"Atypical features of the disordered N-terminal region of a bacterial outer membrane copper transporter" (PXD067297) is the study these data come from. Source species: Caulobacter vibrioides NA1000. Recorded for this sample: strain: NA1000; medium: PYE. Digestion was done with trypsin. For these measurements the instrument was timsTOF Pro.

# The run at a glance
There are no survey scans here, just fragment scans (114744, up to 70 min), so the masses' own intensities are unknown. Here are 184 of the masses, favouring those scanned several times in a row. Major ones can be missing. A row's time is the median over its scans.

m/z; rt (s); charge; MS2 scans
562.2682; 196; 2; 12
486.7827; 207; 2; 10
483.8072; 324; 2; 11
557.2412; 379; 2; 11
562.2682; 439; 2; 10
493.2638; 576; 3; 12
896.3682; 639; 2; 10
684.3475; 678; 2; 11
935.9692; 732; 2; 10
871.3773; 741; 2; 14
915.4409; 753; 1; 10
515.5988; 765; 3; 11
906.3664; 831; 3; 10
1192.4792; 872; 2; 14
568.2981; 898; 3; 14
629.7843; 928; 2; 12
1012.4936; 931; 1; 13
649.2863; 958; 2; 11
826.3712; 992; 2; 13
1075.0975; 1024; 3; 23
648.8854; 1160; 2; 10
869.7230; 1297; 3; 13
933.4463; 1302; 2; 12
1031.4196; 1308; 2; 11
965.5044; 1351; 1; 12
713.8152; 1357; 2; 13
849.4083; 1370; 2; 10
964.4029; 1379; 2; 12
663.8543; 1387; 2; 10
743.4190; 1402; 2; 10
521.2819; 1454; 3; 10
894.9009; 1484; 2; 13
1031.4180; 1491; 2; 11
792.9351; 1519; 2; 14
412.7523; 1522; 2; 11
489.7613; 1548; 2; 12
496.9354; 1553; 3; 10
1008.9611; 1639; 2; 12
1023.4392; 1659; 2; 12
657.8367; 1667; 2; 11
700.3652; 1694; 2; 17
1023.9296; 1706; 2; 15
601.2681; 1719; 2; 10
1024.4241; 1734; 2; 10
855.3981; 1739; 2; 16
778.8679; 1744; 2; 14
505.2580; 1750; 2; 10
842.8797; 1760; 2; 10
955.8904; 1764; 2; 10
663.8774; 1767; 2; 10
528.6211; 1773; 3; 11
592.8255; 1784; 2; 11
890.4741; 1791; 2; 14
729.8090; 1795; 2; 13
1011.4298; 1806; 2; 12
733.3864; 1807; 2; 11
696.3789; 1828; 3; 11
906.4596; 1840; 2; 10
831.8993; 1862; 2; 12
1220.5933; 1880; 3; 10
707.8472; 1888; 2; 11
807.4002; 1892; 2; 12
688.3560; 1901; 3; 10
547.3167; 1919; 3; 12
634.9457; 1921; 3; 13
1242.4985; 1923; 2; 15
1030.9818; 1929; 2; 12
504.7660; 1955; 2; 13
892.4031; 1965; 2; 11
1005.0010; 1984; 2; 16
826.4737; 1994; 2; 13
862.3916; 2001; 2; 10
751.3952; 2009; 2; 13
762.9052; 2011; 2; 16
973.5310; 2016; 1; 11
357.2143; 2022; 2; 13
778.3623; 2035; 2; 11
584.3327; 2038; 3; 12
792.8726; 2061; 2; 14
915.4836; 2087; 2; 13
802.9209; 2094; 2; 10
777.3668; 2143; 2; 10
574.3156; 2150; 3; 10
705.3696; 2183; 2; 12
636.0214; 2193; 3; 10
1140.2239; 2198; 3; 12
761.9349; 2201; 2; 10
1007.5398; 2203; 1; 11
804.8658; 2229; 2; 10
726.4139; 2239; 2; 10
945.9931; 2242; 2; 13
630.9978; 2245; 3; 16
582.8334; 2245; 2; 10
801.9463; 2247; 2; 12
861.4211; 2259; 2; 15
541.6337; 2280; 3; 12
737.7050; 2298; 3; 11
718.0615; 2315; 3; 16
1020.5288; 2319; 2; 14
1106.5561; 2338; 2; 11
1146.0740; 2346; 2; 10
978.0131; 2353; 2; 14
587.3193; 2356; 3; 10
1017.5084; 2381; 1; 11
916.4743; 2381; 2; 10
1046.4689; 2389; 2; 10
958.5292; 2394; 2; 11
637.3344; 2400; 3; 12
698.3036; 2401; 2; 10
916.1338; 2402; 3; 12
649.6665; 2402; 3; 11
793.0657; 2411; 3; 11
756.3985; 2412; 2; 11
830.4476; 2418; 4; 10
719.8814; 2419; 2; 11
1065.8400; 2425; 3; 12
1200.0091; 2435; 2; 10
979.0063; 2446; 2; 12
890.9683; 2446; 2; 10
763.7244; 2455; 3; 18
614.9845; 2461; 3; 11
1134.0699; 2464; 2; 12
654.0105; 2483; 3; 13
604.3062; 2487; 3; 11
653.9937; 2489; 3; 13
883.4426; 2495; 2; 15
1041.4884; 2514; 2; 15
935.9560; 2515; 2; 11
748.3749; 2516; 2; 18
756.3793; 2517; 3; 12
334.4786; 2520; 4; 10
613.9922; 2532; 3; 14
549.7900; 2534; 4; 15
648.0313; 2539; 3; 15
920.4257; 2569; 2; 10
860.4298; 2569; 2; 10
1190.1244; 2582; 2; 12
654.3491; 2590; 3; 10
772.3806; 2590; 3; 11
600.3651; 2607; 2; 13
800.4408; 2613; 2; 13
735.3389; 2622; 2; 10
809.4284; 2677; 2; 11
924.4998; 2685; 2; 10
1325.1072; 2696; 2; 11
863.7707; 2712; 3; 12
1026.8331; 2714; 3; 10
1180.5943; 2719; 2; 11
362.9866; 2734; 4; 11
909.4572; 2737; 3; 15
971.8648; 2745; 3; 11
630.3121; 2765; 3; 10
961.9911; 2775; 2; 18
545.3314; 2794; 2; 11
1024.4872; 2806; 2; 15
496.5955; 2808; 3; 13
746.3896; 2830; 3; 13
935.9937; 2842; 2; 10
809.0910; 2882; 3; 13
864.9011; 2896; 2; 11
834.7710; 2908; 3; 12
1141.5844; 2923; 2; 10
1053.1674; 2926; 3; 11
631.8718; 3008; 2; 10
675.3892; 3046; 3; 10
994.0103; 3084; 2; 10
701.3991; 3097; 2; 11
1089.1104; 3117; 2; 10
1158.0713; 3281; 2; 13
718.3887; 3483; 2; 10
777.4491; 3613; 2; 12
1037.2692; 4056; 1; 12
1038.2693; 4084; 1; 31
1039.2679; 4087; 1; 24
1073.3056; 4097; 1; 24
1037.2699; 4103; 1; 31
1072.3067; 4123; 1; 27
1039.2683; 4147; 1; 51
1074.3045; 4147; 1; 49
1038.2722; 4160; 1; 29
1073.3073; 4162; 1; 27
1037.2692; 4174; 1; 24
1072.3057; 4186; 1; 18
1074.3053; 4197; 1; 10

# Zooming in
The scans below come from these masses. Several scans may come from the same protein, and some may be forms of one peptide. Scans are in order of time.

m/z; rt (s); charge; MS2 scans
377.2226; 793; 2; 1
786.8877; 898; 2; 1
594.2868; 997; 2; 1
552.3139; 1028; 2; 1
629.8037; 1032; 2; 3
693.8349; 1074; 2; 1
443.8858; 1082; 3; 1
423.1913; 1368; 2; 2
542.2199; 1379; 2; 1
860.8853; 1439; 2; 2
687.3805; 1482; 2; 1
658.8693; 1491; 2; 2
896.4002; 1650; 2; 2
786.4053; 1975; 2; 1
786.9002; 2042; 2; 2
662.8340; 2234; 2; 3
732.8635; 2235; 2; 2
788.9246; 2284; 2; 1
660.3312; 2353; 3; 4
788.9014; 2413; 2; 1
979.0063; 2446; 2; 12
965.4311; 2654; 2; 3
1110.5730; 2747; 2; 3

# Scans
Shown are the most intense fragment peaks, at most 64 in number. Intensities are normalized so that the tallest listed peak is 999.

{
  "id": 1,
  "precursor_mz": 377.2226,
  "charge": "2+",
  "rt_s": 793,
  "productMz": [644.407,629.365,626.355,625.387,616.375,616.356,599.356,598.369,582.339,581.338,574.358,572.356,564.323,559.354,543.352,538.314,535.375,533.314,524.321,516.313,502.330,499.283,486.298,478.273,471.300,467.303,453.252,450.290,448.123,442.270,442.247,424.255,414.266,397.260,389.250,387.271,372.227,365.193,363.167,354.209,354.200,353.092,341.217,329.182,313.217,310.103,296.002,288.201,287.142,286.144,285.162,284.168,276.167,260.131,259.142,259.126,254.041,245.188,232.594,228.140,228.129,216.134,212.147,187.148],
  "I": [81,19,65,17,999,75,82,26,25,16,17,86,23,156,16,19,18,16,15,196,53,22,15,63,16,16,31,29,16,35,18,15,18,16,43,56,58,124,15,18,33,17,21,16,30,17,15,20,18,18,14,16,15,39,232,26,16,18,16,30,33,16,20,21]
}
Possible peptides:
1. HGGLLTR (0.99)
Protein: N-acetyl-gamma-glutamyl-phosphate reductase (argC, B8H555)
Ion assignments: y2 (276.167), y3 (389.250), y4 (502.330), y5 (559.354), y6 (616.375), b4 (365.193), b5 (478.273), y2-NH3 (259.142), y3-NH3 (372.227), y6-H2O (598.369), y6-NH3 (599.356), int(GGLL) (341.217)

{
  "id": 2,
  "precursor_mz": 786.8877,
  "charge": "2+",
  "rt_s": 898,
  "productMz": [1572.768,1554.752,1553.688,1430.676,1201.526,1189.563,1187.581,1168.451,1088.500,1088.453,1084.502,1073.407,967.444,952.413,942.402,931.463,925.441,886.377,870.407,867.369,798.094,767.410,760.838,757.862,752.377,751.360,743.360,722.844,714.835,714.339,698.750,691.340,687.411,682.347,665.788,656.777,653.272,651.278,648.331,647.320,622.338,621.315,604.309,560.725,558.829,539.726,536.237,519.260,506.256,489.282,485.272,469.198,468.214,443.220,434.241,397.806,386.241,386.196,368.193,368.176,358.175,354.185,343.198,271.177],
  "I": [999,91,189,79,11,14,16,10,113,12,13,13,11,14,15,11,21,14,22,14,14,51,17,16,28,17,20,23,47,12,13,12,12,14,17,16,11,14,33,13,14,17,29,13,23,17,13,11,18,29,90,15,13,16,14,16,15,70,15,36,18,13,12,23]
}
Possible peptides:
1. AAKDVYFSSDARDK (0.99)
Protein: Chaperonin GroEL (groEL, B8H163)
Ion assignments: y4 (489.282), y5 (604.309), y6 (691.340), y8 (925.441), y9 (1088.500), y10 (1187.581), y12 (1430.676), y13++ (751.360), b3 (271.177), b4 (386.196), b5 (485.272), b6 (648.331), b10 (1084.502), y9-NH3++ (536.237), b4-H2O (368.193), b12-H2O++ (647.320), precursor (1572.768), int(KDV) (343.198)

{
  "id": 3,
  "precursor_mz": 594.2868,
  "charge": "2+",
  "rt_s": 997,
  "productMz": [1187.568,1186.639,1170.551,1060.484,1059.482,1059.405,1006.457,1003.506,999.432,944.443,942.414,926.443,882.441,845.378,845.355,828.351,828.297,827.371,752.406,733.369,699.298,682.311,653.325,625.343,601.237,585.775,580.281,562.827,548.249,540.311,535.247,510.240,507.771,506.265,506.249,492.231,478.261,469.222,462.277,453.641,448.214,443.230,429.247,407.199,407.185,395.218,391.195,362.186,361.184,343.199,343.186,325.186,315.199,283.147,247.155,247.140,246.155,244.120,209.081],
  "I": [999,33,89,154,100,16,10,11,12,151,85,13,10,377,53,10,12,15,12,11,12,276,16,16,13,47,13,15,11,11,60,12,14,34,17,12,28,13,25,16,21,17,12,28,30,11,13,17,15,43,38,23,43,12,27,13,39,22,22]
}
Possible peptides:
1. KDVYFSSDAR (0.99)
Protein: Chaperonin GroEL (groEL, B8H163)
Ion assignments: y2 (246.155), y3 (361.184), y4 (448.214), y5 (535.247), y6 (682.311), y7 (845.378), y8 (944.443), y9 (1059.482), b3 (343.199), b4 (506.265), b5 (653.325), b8 (942.414), y7-H2O (827.371), y7-NH3 (828.351), y8-H2O (926.443), b3-H2O (325.186), a3 (315.199), precursor-NH3++ (585.775), precursor (1187.568)

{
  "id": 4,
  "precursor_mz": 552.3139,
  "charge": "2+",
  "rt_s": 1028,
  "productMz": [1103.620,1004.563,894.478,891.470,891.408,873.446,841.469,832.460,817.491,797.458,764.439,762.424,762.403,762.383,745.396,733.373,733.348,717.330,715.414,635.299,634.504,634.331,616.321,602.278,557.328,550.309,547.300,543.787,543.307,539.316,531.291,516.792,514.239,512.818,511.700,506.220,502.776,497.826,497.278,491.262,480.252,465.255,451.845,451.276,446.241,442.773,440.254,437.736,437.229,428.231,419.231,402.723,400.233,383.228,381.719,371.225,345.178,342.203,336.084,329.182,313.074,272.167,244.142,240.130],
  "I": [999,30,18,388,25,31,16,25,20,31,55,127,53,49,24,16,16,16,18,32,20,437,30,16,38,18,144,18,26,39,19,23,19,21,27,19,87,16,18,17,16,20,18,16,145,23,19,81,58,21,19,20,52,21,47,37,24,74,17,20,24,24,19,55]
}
Possible peptides:
1. VIEKSFGAPR (0.99)
Protein: Chaperonin GroEL (groEL, B8H163)
Ion assignments: y2 (272.167), y4 (400.233), y5 (547.300), y6 (634.331), y7 (762.424), y7++ (381.719), y8 (891.470), y8++ (446.241), y9 (1004.563), y9++ (502.776), b3 (342.203), b5 (557.328), b8 (832.460), b9++ (465.255), y6-H2O (616.321), y7-NH3 (745.396), y8-H2O (873.446), y8-H2O++ (437.229), b5-H2O (539.316), precursor-H2O++ (543.307), precursor (1103.620), int(EKS) (345.178)

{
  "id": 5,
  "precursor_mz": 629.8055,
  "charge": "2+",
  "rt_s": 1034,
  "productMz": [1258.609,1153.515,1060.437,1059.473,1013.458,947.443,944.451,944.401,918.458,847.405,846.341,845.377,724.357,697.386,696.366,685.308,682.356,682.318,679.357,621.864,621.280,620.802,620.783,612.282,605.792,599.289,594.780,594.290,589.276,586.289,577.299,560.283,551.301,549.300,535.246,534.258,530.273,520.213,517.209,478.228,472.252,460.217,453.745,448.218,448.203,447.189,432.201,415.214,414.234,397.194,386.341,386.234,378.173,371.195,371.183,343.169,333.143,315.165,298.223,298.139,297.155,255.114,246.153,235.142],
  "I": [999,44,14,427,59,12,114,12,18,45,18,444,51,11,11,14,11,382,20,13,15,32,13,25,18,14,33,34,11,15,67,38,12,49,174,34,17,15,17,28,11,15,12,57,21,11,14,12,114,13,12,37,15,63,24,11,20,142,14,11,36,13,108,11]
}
Against scan 3, the neutral mass is about 71.04 Da heavier. The peaks in common include scan 3's y2, y4, y5, y6, y7, y8 and y9. Shifted by that mass: that scan's b3 to 414.234 (b4 here), b4 to 577.299 (b5 here), b5 to 724.357 (b6 here), b8 to 1013.458 (b9 here).
Possible peptides:
1. AKDVYFSSDAR (0.99)
Protein: Chaperonin GroEL (groEL, B8H163)
Ion assignments: y2 (246.153), y4 (448.218), y5 (535.246), y6 (682.318), y7 (845.377), y8 (944.451), y9 (1059.473), y10++ (594.290), b3 (315.165), b4 (414.234), b5 (577.299), b6 (724.357), b9 (1013.458), y3-H2O (343.169), y6-NH3++ (333.143), b3-H2O (297.155), b3-NH3 (298.139), b7-H2O++ (397.194), a5 (549.300), a6 (696.366), precursor-H2O++ (620.802), precursor (1258.609)

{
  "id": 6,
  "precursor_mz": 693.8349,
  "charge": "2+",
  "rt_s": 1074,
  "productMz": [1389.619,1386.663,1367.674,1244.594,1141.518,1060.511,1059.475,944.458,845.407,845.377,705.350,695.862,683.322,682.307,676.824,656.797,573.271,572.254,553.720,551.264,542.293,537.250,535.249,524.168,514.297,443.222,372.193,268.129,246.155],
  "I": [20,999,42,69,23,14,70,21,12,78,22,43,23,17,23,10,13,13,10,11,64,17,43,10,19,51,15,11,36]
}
Relative to scan 5, the neutral mass is about 128.06 Da heavier. Recurring here: scan 5's y2, y5, y6, y7, y8 and y9. Shifted by that mass: that scan's b3 to 443.222 (b4 here), b4 to 542.293 (b5 here), b5 to 705.350 (b6 here), b9 to 1141.518 (b10 here).
Possible peptides:
1. AAK[+57.0215]DVYFSSDAR (0.75)
Protein: Chaperonin GroEL (groEL, B8H163), if the peptide is right
Ion assignments: y2 (246.155), y5 (535.249), y6 (682.307), y7 (845.377), y8 (944.458), y9 (1059.475), y10 (1244.594), b4 (443.222), b5 (542.293), b6 (705.350), b10 (1141.518), a5 (514.297), precursor (1386.663)

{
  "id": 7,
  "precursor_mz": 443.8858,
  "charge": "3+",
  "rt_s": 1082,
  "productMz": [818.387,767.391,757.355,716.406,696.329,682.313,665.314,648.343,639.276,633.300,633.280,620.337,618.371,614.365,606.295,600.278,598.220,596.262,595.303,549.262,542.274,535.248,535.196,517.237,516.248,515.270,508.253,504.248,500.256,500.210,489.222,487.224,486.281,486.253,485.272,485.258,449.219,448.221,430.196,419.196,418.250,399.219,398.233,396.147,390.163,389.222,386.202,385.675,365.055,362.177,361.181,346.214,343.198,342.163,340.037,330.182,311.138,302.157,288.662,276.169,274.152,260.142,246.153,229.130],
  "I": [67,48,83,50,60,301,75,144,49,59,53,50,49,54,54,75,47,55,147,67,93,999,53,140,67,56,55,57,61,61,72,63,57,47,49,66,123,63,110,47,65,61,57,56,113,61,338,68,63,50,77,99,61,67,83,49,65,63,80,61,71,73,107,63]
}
Against scan 5, this peptide measures about 71.04 Da heavier. Recurring here: scan 5's y2, y4, y5 and y6. Shifted by that mass: that scan's b3 to 386.202 (b4 here), b4 to 485.272 (b5 here), b5 to 648.343 (b6 here).
Possible peptides:
1. AAKDVYFSSDAR (0.99)
Protein: Chaperonin GroEL (groEL, B8H163)
Ion assignments: y2 (246.153), y3 (361.181), y4 (448.221), y5 (535.248), y6 (682.313), b4 (386.202), b5 (485.272), b6 (648.343), y2-NH3 (229.130), y5-H2O (517.237), a6 (620.337), int(KDV) (343.198)

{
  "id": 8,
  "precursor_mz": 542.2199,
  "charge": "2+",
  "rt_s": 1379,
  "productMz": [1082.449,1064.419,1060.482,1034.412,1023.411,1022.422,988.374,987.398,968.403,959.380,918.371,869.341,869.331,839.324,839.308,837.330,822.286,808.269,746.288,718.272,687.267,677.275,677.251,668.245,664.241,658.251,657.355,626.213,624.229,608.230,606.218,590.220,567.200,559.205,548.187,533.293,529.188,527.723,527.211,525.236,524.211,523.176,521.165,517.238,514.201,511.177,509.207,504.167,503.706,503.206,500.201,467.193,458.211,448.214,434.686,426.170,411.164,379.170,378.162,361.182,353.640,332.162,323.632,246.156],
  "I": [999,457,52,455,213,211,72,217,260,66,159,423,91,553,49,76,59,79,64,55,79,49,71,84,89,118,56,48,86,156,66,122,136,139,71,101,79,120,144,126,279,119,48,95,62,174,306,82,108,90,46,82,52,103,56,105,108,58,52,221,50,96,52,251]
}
Possible peptides: no peptide assigned

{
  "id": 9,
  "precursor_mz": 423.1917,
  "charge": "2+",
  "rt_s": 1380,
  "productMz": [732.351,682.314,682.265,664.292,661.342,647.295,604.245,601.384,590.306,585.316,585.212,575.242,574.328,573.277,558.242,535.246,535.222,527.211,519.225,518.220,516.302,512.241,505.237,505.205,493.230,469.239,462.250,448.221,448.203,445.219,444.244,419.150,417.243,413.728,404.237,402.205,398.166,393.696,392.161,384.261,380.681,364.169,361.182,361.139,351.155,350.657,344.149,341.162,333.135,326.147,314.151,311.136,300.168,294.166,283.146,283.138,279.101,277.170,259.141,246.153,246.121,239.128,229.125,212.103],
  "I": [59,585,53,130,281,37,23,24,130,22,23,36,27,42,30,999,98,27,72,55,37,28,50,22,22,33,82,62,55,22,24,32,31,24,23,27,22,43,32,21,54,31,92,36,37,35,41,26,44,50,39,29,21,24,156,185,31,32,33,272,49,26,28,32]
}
Against scan 3, the neutral mass is about 342.19 Da lighter. The peaks in common include that scan's y2, y3, y4, y5 and y6. Moved by the same mass: scan 3's b5 to 311.136 (b2 here).
Possible peptides:
1. YFSSDAR (0.98)
Protein: Chaperonin GroEL (groEL, B8H163)
Ion assignments: y2 (246.153), y3 (361.182), y4 (448.221), y5 (535.246), y6 (682.314), b2 (311.136), b3 (398.166), y2-NH3 (229.125), y5-NH3 (518.220), y6-H2O (664.292), a2 (283.146)

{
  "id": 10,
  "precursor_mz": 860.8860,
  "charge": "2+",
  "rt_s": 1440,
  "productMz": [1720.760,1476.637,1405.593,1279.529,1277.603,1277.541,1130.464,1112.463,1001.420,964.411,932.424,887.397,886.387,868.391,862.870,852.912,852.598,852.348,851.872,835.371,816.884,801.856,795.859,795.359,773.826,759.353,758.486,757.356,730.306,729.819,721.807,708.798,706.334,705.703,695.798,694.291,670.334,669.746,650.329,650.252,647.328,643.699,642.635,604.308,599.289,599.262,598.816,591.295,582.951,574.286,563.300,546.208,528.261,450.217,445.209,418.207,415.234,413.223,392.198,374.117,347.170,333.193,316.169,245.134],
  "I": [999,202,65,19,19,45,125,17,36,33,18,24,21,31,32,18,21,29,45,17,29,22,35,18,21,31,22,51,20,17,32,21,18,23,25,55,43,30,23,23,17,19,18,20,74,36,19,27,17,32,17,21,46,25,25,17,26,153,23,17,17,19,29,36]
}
Possible peptides:
1. MIAQFEDESAADHTR (0.99)
Protein: N-acetyl-gamma-glutamyl-phosphate reductase (argC, B8H555)
Ion assignments: y3 (413.223), y4 (528.261), y5 (599.289), y6 (670.334), y7 (757.356), y8 (886.387), y9 (1001.420), y10 (1130.464), y11 (1277.541), y12 (1405.593), y13 (1476.637), y14++ (795.359), b2 (245.134), b3 (316.169), b5 (591.295), b7 (835.371), b8 (964.411), b14++ (773.826), y8-H2O (868.391), y10-H2O (1112.463), y12-H2O++ (694.291), y13-H2O++ (729.819), y13-NH3++ (730.306), a5 (563.300), precursor-H2O++ (851.872), precursor (1720.760), int(AQF) (347.170), int(EDE) (374.117)

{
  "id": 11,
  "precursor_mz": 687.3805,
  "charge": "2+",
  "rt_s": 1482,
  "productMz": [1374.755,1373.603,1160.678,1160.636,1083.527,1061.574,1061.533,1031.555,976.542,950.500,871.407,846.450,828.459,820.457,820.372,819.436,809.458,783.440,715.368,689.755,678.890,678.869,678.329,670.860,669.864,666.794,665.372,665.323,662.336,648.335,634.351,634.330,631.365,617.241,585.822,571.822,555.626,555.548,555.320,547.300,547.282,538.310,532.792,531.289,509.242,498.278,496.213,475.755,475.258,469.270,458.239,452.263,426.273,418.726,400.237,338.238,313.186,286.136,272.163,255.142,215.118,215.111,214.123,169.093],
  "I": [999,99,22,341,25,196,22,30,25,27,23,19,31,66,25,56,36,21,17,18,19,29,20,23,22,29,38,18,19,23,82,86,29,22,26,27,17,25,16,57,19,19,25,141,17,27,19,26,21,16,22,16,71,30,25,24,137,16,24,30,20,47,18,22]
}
Compared with scan 4, the neutral mass is about 270.13 Da heavier. The peaks in common include that scan's y4, y5 and y6.
Possible peptides:
1. NVVIEK[+57.0215]SFGAPR (0.90)
Protein: Chaperonin GroEL (groEL, B8H163)
Ion assignments: y4 (400.237), y5 (547.300), y6 (634.330), y7 (819.436), y9 (1061.574), y9++ (531.289), y10 (1160.636), b3 (313.186), b4 (426.273), b5 (555.320), b9 (1031.555), y2-NH3 (255.142), y10-H2O++ (571.822), b7-H2O (809.458), precursor-NH3++ (678.869)

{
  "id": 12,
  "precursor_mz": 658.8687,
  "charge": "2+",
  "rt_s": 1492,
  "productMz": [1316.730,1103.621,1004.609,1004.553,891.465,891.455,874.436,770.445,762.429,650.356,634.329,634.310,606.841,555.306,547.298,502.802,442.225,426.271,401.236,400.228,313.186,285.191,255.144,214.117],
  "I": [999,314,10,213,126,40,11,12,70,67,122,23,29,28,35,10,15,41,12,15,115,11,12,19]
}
Against scan 11, the neutral mass is about 57.02 Da lighter. Recurring here: scan 11's b3, b4, b5, y4, y5 and y6. Shifted by that mass: that scan's y7 to 762.429, y9 to 1004.553, y10 to 1103.621.
Possible peptides:
1. NVVIEKSFGAPR (0.99)
Protein: Chaperonin GroEL (groEL, B8H163)
Ion assignments: y4 (400.228), y5 (547.298), y6 (634.329), y7 (762.429), y8 (891.465), y9 (1004.553), y10 (1103.621), b2 (214.117), b3 (313.186), b4 (426.271), b5 (555.306), b7 (770.445), y2-NH3 (255.144), y8-NH3 (874.436), a3 (285.191), precursor-NH3++ (650.356), precursor (1316.730)

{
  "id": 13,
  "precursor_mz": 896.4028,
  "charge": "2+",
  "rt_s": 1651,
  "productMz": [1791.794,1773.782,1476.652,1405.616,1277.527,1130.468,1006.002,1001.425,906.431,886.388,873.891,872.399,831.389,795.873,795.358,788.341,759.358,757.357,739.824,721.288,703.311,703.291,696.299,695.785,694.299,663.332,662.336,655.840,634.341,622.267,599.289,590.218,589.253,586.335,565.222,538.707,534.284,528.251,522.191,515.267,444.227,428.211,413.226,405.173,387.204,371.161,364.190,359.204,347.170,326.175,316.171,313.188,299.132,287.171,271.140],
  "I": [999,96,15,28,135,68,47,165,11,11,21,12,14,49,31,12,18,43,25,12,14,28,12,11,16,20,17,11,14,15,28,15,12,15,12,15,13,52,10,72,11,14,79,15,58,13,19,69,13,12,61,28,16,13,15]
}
Against scan 10, this peptide measures about 71.03 Da heavier. The peaks in common include that scan's y7, y8, y9, y10, y11, y12, y13 and y14++. Shifted by that mass: that scan's b2 to 316.171 (b3 here), b3 to 387.204 (b4 here), b5 to 662.336 (b6 here).
Possible peptides:
1. AMIAQFEDESAADHTR (0.99)
Protein: N-acetyl-gamma-glutamyl-phosphate reductase (argC, B8H555)
Ion assignments: y3 (413.226), y4 (528.251), y5 (599.289), y7 (757.357), y8 (886.388), y9 (1001.425), y10 (1130.468), y11 (1277.527), y12 (1405.616), y12++ (703.311), y13 (1476.652), y14++ (795.358), b3 (316.171), b4 (387.204), b5 (515.267), b6 (662.336), y12-H2O++ (694.299), a6 (634.341), precursor (1791.794), int(IAQ) (313.188), int(AQF) (347.170), int(QFE) (405.173), int(MIAQ) (444.227)

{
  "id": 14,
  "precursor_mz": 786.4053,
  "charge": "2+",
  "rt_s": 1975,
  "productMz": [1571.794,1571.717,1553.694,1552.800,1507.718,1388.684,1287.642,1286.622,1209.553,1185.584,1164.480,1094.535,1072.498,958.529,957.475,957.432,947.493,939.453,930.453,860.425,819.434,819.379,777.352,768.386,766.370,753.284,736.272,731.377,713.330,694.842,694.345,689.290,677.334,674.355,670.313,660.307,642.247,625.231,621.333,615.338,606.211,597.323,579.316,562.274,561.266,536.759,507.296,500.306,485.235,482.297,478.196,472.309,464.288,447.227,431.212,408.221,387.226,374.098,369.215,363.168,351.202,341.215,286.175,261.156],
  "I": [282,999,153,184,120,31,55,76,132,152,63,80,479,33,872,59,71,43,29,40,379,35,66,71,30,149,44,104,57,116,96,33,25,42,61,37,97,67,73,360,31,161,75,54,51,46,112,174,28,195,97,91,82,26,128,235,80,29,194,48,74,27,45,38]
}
Possible peptides:
1. ALTTLDPEGLNGTNR (0.99)
Protein: N-acetyl-gamma-glutamyl-phosphate reductase (argC, B8H555)
Ion assignments: y4 (447.227), y5 (561.266), y6 (674.355), y7 (731.377), y8 (860.425), y9 (957.475), y10 (1072.498), y10++ (536.759), y11 (1185.584), y12 (1286.622), y13++ (694.345), b3 (286.175), b4 (387.226), b5 (500.306), b6 (615.338), y9-H2O (939.453), b4-H2O (369.215), b5-H2O (482.297), b6-H2O (597.323), a5 (472.309), precursor (1571.794), int(TTLD) (431.212), y13++ isotope (694.842)
Further peaks fit a co-eluting peptide: FSQDM[+15.9949]QPTNVFGGK (2+), giving y3 (261.156), b3 (363.168), y4 (408.221), y6 (621.333), b5 (625.231), b6 (753.284), y8 (819.434), y9 (947.493), y11 (1209.553)

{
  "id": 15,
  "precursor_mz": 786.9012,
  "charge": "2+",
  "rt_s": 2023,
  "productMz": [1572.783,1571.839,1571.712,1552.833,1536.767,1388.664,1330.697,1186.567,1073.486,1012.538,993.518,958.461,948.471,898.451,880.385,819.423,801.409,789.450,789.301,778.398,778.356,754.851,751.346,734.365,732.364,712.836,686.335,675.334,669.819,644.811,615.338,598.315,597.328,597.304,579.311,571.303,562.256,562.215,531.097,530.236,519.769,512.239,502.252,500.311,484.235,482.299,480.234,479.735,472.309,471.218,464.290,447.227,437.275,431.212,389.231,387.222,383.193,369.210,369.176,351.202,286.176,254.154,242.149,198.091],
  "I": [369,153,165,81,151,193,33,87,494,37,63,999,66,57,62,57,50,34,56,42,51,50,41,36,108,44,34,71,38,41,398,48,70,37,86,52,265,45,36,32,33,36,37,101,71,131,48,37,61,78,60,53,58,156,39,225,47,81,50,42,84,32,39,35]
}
Compared with scan 14, the neutral mass is about 0.99 Da heavier. Shared peaks include scan 14's b3, b4, b5, b6 and y4. Moved by the same mass: that scan's y5 to 562.256, y6 to 675.334, y7 to 732.364, y9 to 958.461, y10 to 1073.486.
Possible peptides:
1. ALTTLDPEGLN[+0.9840]GTNR (0.98)
Protein: N-acetyl-gamma-glutamyl-phosphate reductase (argC, B8H555)
Ion assignments: y4 (447.227), y5 (562.256), y6 (675.334), y7 (732.364), y8++ (431.212), y9 (958.461), y9++ (479.735), y10 (1073.486), y11 (1186.567), y13 (1388.664), b3 (286.176), b4 (387.222), b5 (500.311), b6 (615.338), b9 (898.451), y9-NH3++ (471.218), y13-NH3++ (686.335), b4-H2O (369.210), b5-H2O (482.299), b6-H2O (597.328), b10-H2O (993.518), precursor (1572.783)

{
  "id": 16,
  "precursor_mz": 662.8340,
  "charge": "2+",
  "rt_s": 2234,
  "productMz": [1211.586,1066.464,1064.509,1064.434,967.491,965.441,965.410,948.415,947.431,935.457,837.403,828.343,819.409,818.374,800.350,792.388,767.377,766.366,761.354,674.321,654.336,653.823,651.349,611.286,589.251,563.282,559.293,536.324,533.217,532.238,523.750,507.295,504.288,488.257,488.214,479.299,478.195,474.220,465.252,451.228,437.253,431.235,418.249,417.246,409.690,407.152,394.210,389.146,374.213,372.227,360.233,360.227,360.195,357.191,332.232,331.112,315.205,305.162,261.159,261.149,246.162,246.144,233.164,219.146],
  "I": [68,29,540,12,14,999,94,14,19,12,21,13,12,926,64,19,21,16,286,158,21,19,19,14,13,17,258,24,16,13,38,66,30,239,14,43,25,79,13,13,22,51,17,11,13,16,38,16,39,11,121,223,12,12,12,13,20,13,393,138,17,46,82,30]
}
Possible peptides:
1. LFVFGSDAGGQAR (0.99)
Protein: N-acetyl-gamma-glutamyl-phosphate reductase (argC, B8H555)
Ion assignments: y3 (374.213), y4 (431.235), y5 (488.257), y6 (559.293), y7 (674.321), y8 (761.354), y9 (818.374), y9++ (409.690), y10 (965.441), y11 (1064.509), y12 (1211.586), b2 (261.159), b3 (360.227), b4 (507.295), b6 (651.349), y3-NH3 (357.191), y10-H2O (947.431), y10-NH3 (948.415), y10-H2O++ (474.220), y11-H2O++ (523.750), b8-H2O (819.409), a2 (233.164), a3 (332.232), a4 (479.299), precursor-H2O++ (653.823), int(FVF) (394.210), int(FGSD) (407.152)

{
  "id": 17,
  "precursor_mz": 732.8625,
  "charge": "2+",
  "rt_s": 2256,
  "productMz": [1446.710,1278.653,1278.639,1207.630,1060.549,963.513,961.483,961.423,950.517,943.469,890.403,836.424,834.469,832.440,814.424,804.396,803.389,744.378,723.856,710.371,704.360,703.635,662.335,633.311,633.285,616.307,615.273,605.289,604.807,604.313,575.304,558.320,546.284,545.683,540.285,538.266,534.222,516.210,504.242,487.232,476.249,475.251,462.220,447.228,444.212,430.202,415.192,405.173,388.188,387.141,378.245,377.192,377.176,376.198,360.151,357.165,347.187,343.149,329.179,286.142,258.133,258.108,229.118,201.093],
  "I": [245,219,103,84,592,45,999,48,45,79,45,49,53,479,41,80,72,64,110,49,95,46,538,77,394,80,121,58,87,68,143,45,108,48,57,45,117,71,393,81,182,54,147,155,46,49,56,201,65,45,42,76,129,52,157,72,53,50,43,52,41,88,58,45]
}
Possible peptides:
1. GEAFVEVASLDEAK (0.99)
Protein: N-acetyl-gamma-glutamyl-phosphate reductase (argC, B8H555)
Ion assignments: y3 (347.187), y4 (462.220), y5 (575.304), y6 (662.335), y8 (832.440), y9 (961.483), y10 (1060.549), y11 (1207.630), y11++ (604.313), y12 (1278.653), y13++ (704.360), b3 (258.108), b4 (405.173), b5 (504.242), b6 (633.285), b8 (803.389), y3-H2O (329.179), y4-H2O (444.212), y8-H2O (814.424), y9-H2O (943.469), b6-H2O (615.273), a5 (476.249), a6 (605.289), precursor-H2O++ (723.856), int(VE) (229.118), int(FVEV) (475.251)

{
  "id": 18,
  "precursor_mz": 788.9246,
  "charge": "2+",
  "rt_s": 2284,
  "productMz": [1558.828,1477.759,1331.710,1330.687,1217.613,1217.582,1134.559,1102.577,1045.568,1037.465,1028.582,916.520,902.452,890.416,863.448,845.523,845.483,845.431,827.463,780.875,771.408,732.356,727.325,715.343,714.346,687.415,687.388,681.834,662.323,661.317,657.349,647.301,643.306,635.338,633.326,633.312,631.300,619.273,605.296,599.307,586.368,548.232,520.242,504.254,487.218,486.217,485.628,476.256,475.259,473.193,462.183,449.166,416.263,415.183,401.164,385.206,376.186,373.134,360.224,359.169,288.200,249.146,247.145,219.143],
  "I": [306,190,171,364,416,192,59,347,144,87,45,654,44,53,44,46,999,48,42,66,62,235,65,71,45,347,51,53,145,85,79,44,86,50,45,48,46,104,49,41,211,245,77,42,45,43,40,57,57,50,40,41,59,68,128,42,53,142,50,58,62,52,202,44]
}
Possible peptides:
1. VFIDGEAGTTGLQIR (0.99)
Protein: N-acetyl-gamma-glutamyl-phosphate reductase (argC, B8H555)
Ion assignments: y2 (288.200), y3 (416.263), y5 (586.368), y6 (687.415), y8 (845.483), y9 (916.520), y10 (1045.568), y11 (1102.577), y12 (1217.613), y13 (1330.687), y14 (1477.759), b2 (247.145), b3 (360.224), b4 (475.259), b6 (661.317), b7 (732.356), b9 (890.416), y8-H2O (827.463), y13-NH3++ (657.349), b6-H2O (643.306), b7-H2O (714.346), a6 (633.326), int(DGEA) (373.134), int(FID) (376.186), int(IDGE) (415.183)

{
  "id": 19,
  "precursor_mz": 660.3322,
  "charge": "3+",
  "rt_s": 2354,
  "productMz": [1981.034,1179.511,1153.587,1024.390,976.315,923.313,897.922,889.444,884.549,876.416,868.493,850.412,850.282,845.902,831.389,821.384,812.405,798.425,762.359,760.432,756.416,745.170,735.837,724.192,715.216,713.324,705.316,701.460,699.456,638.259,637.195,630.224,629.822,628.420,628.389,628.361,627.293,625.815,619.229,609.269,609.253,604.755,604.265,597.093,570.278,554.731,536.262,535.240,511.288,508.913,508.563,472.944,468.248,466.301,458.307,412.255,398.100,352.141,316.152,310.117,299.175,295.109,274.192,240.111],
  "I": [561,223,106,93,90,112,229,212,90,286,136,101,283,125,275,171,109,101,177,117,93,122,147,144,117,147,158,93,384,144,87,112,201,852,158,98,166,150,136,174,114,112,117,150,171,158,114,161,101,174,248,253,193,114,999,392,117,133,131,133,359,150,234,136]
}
Possible peptides:
1. ALAGVTGDNDDQTAGIAIVR and a sodium ion in place of a proton (+21.982 Da), position not fixed by the fragments (0.40)
Protein: a variant or close relative of Chaperonin GroEL (groEL, B8H163), if the peptide is right
Ion assignments: y2 (274.192), y4 (458.307), y6 (628.420), y7 (699.456), y18++ (897.922), b5 (412.255), b9 (821.384), b12 (1179.511), y18-NH3++ (889.444)

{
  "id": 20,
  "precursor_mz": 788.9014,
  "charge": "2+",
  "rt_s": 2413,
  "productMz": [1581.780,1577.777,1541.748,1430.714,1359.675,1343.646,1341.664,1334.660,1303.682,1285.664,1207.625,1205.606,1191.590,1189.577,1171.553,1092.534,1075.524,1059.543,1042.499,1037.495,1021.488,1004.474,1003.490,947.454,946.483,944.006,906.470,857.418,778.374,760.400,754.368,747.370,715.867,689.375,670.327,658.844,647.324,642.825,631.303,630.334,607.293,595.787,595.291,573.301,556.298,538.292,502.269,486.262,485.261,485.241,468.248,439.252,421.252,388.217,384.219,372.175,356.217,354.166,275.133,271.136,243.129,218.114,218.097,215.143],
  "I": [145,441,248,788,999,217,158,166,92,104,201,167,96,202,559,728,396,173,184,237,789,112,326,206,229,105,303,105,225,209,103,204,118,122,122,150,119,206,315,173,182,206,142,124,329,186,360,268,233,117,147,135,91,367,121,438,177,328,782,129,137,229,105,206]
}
Possible peptides:
1. EIELADKFENLGAQ (0.90)
Protein: Chaperonin GroEL (groEL, B8H163)
Ion assignments: y2 (218.114), y3 (275.133), y4 (388.217), y5 (502.269), y6 (631.303), y7 (778.374), y8 (906.470), y9 (1021.488), y10 (1092.534), y11 (1205.606), y12 (1334.660), b3 (372.175), b4 (485.261), b5 (556.298), b8 (946.483), b9 (1075.524), b10 (1189.577), b10++ (595.291), b12 (1359.675), b13 (1430.714), b13++ (715.867), y5-NH3 (485.241), y9-H2O (1003.490), y9-NH3 (1004.474), b3-H2O (354.166), b5-H2O (538.292), b10-H2O (1171.553), b11-H2O++ (642.825), b12-H2O (1341.664), a2 (215.143), int(IEL) (356.217)

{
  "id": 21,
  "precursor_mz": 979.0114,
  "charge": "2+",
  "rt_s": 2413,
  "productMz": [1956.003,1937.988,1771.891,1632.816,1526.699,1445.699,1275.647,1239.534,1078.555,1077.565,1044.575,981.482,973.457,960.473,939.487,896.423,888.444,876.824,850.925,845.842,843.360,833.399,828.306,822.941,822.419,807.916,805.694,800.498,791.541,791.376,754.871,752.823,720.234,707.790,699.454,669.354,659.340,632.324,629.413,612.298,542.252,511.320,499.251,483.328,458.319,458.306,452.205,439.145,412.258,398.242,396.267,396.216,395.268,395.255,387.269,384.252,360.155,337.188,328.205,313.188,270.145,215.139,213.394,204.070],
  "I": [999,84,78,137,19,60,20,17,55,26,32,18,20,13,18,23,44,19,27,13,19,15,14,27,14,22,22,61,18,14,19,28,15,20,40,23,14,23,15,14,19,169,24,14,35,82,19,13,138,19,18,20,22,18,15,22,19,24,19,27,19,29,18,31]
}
Possible peptides:
1. ALAGVTGDNDDQTAGIAIVR (0.90)
Protein: a variant or close relative of Chaperonin GroEL (groEL, B8H163)
Ion assignments: y3 (387.269), y4 (458.306), y7 (699.454), y8 (800.498), b4 (313.188), b5 (412.258), b10-H2O (896.423)

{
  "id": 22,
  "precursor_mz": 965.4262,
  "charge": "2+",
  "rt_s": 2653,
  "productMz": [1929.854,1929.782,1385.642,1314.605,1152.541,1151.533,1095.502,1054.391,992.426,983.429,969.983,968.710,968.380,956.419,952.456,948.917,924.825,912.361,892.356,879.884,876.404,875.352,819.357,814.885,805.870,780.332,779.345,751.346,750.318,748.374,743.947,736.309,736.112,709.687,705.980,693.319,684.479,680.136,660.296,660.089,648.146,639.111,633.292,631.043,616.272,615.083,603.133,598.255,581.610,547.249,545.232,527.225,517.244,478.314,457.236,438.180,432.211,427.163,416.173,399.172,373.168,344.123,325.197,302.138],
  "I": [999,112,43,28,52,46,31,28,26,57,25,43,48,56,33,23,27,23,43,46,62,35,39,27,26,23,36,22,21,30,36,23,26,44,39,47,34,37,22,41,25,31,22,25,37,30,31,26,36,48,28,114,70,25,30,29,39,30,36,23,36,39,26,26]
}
Possible peptides:
1. TAEGWAYGFAELDSEQR (0.90)
Protein: N-acetyl-gamma-glutamyl-phosphate reductase (argC, B8H555)
Ion assignments: y7 (876.404), y10 (1151.533), y11 (1314.605), y12 (1385.642), y12++ (693.319), y14++ (814.885), b3 (302.138), b5 (545.232), b6 (616.272), b7 (779.345), b9 (983.429), y14-H2O++ (805.870), b5-H2O (527.225), b6-H2O (598.255), a5 (517.244), a7 (751.346), precursor-H2O++ (956.419), y10 isotope (1152.541)

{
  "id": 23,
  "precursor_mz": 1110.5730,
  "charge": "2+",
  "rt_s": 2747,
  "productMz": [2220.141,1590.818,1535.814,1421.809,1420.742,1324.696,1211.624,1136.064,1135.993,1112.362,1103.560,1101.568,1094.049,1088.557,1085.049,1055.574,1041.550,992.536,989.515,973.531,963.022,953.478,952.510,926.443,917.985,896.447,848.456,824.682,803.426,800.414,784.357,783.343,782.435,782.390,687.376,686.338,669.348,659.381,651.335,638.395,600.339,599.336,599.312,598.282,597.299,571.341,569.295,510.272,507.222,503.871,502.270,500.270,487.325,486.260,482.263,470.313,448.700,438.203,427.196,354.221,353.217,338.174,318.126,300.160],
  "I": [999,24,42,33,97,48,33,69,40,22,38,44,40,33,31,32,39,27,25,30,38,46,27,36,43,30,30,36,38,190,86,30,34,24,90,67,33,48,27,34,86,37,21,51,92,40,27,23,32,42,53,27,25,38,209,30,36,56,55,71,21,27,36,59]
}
Possible peptides:
1. EAVSLVSNPNTVIIDASTAYR (0.90)
Protein: N-acetyl-gamma-glutamyl-phosphate reductase (argC, B8H555)
Ion assignments: y4 (510.272), y5 (597.299), y8 (896.447), y13 (1420.742), b3 (300.160), b5 (500.270), b6 (599.336), b8 (800.414), b12 (1211.624), b13 (1324.696), b5-H2O (482.263), a6 (571.341), precursor-H2O++ (1101.568), precursor (2220.141), int(NPNT) (427.196)

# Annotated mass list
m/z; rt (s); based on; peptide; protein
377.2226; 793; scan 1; HGGLLTR; argC
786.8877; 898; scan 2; AAKDVYFSSDARDK; groEL
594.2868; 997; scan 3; KDVYFSSDAR; groEL
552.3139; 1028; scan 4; VIEKSFGAPR; groEL
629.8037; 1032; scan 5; AKDVYFSSDAR; groEL
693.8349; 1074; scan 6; AAK[+57.0215]DVYFSSDAR (uncertain); groEL, if the peptide is right
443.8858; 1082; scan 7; AAKDVYFSSDAR; groEL
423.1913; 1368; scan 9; YFSSDAR; groEL
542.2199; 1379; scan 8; not assigned; -
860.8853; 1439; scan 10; MIAQFEDESAADHTR; argC
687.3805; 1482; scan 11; NVVIEK[+57.0215]SFGAPR; groEL
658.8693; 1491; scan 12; NVVIEKSFGAPR; groEL
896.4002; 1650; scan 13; AMIAQFEDESAADHTR; argC
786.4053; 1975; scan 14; ALTTLDPEGLNGTNR; argC
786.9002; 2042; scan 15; ALTTLDPEGLN[+0.9840]GTNR; argC
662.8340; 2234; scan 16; LFVFGSDAGGQAR; argC
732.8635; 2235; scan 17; GEAFVEVASLDEAK; argC
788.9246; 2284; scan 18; VFIDGEAGTTGLQIR; argC
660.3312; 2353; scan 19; ALAGVTGDNDDQTAGIAIVR with a sodium ion in place of a proton (+21.982 Da); the site is not settled (only a guess); a variant or close relative of groEL, if the peptide is right
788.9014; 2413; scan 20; EIELADKFENLGAQ; groEL
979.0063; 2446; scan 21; ALAGVTGDNDDQTAGIAIVR; a variant or close relative of groEL
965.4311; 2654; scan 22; TAEGWAYGFAELDSEQR; argC
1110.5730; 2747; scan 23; EAVSLVSNPNTVIIDASTAYR; argC

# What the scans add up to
- Scans 1, 10, 13, 14, 15, 16, 17, 18, 22 and 23: 9 peptides of N-acetyl-gamma-glutamyl-phosphate reductase (argC, B8H555). These scans cover residues 7-21, 67-104, 156-171, 192-198, 242-270 and 273-285 of its 317 residues.
- Scans 2, 3, 4, 5, 7, 9, 11, 12, 20 and 21: 9 peptides of Chaperonin GroEL (groEL, B8H163) or of its close relatives. Scans 6 and 19 may belong here too.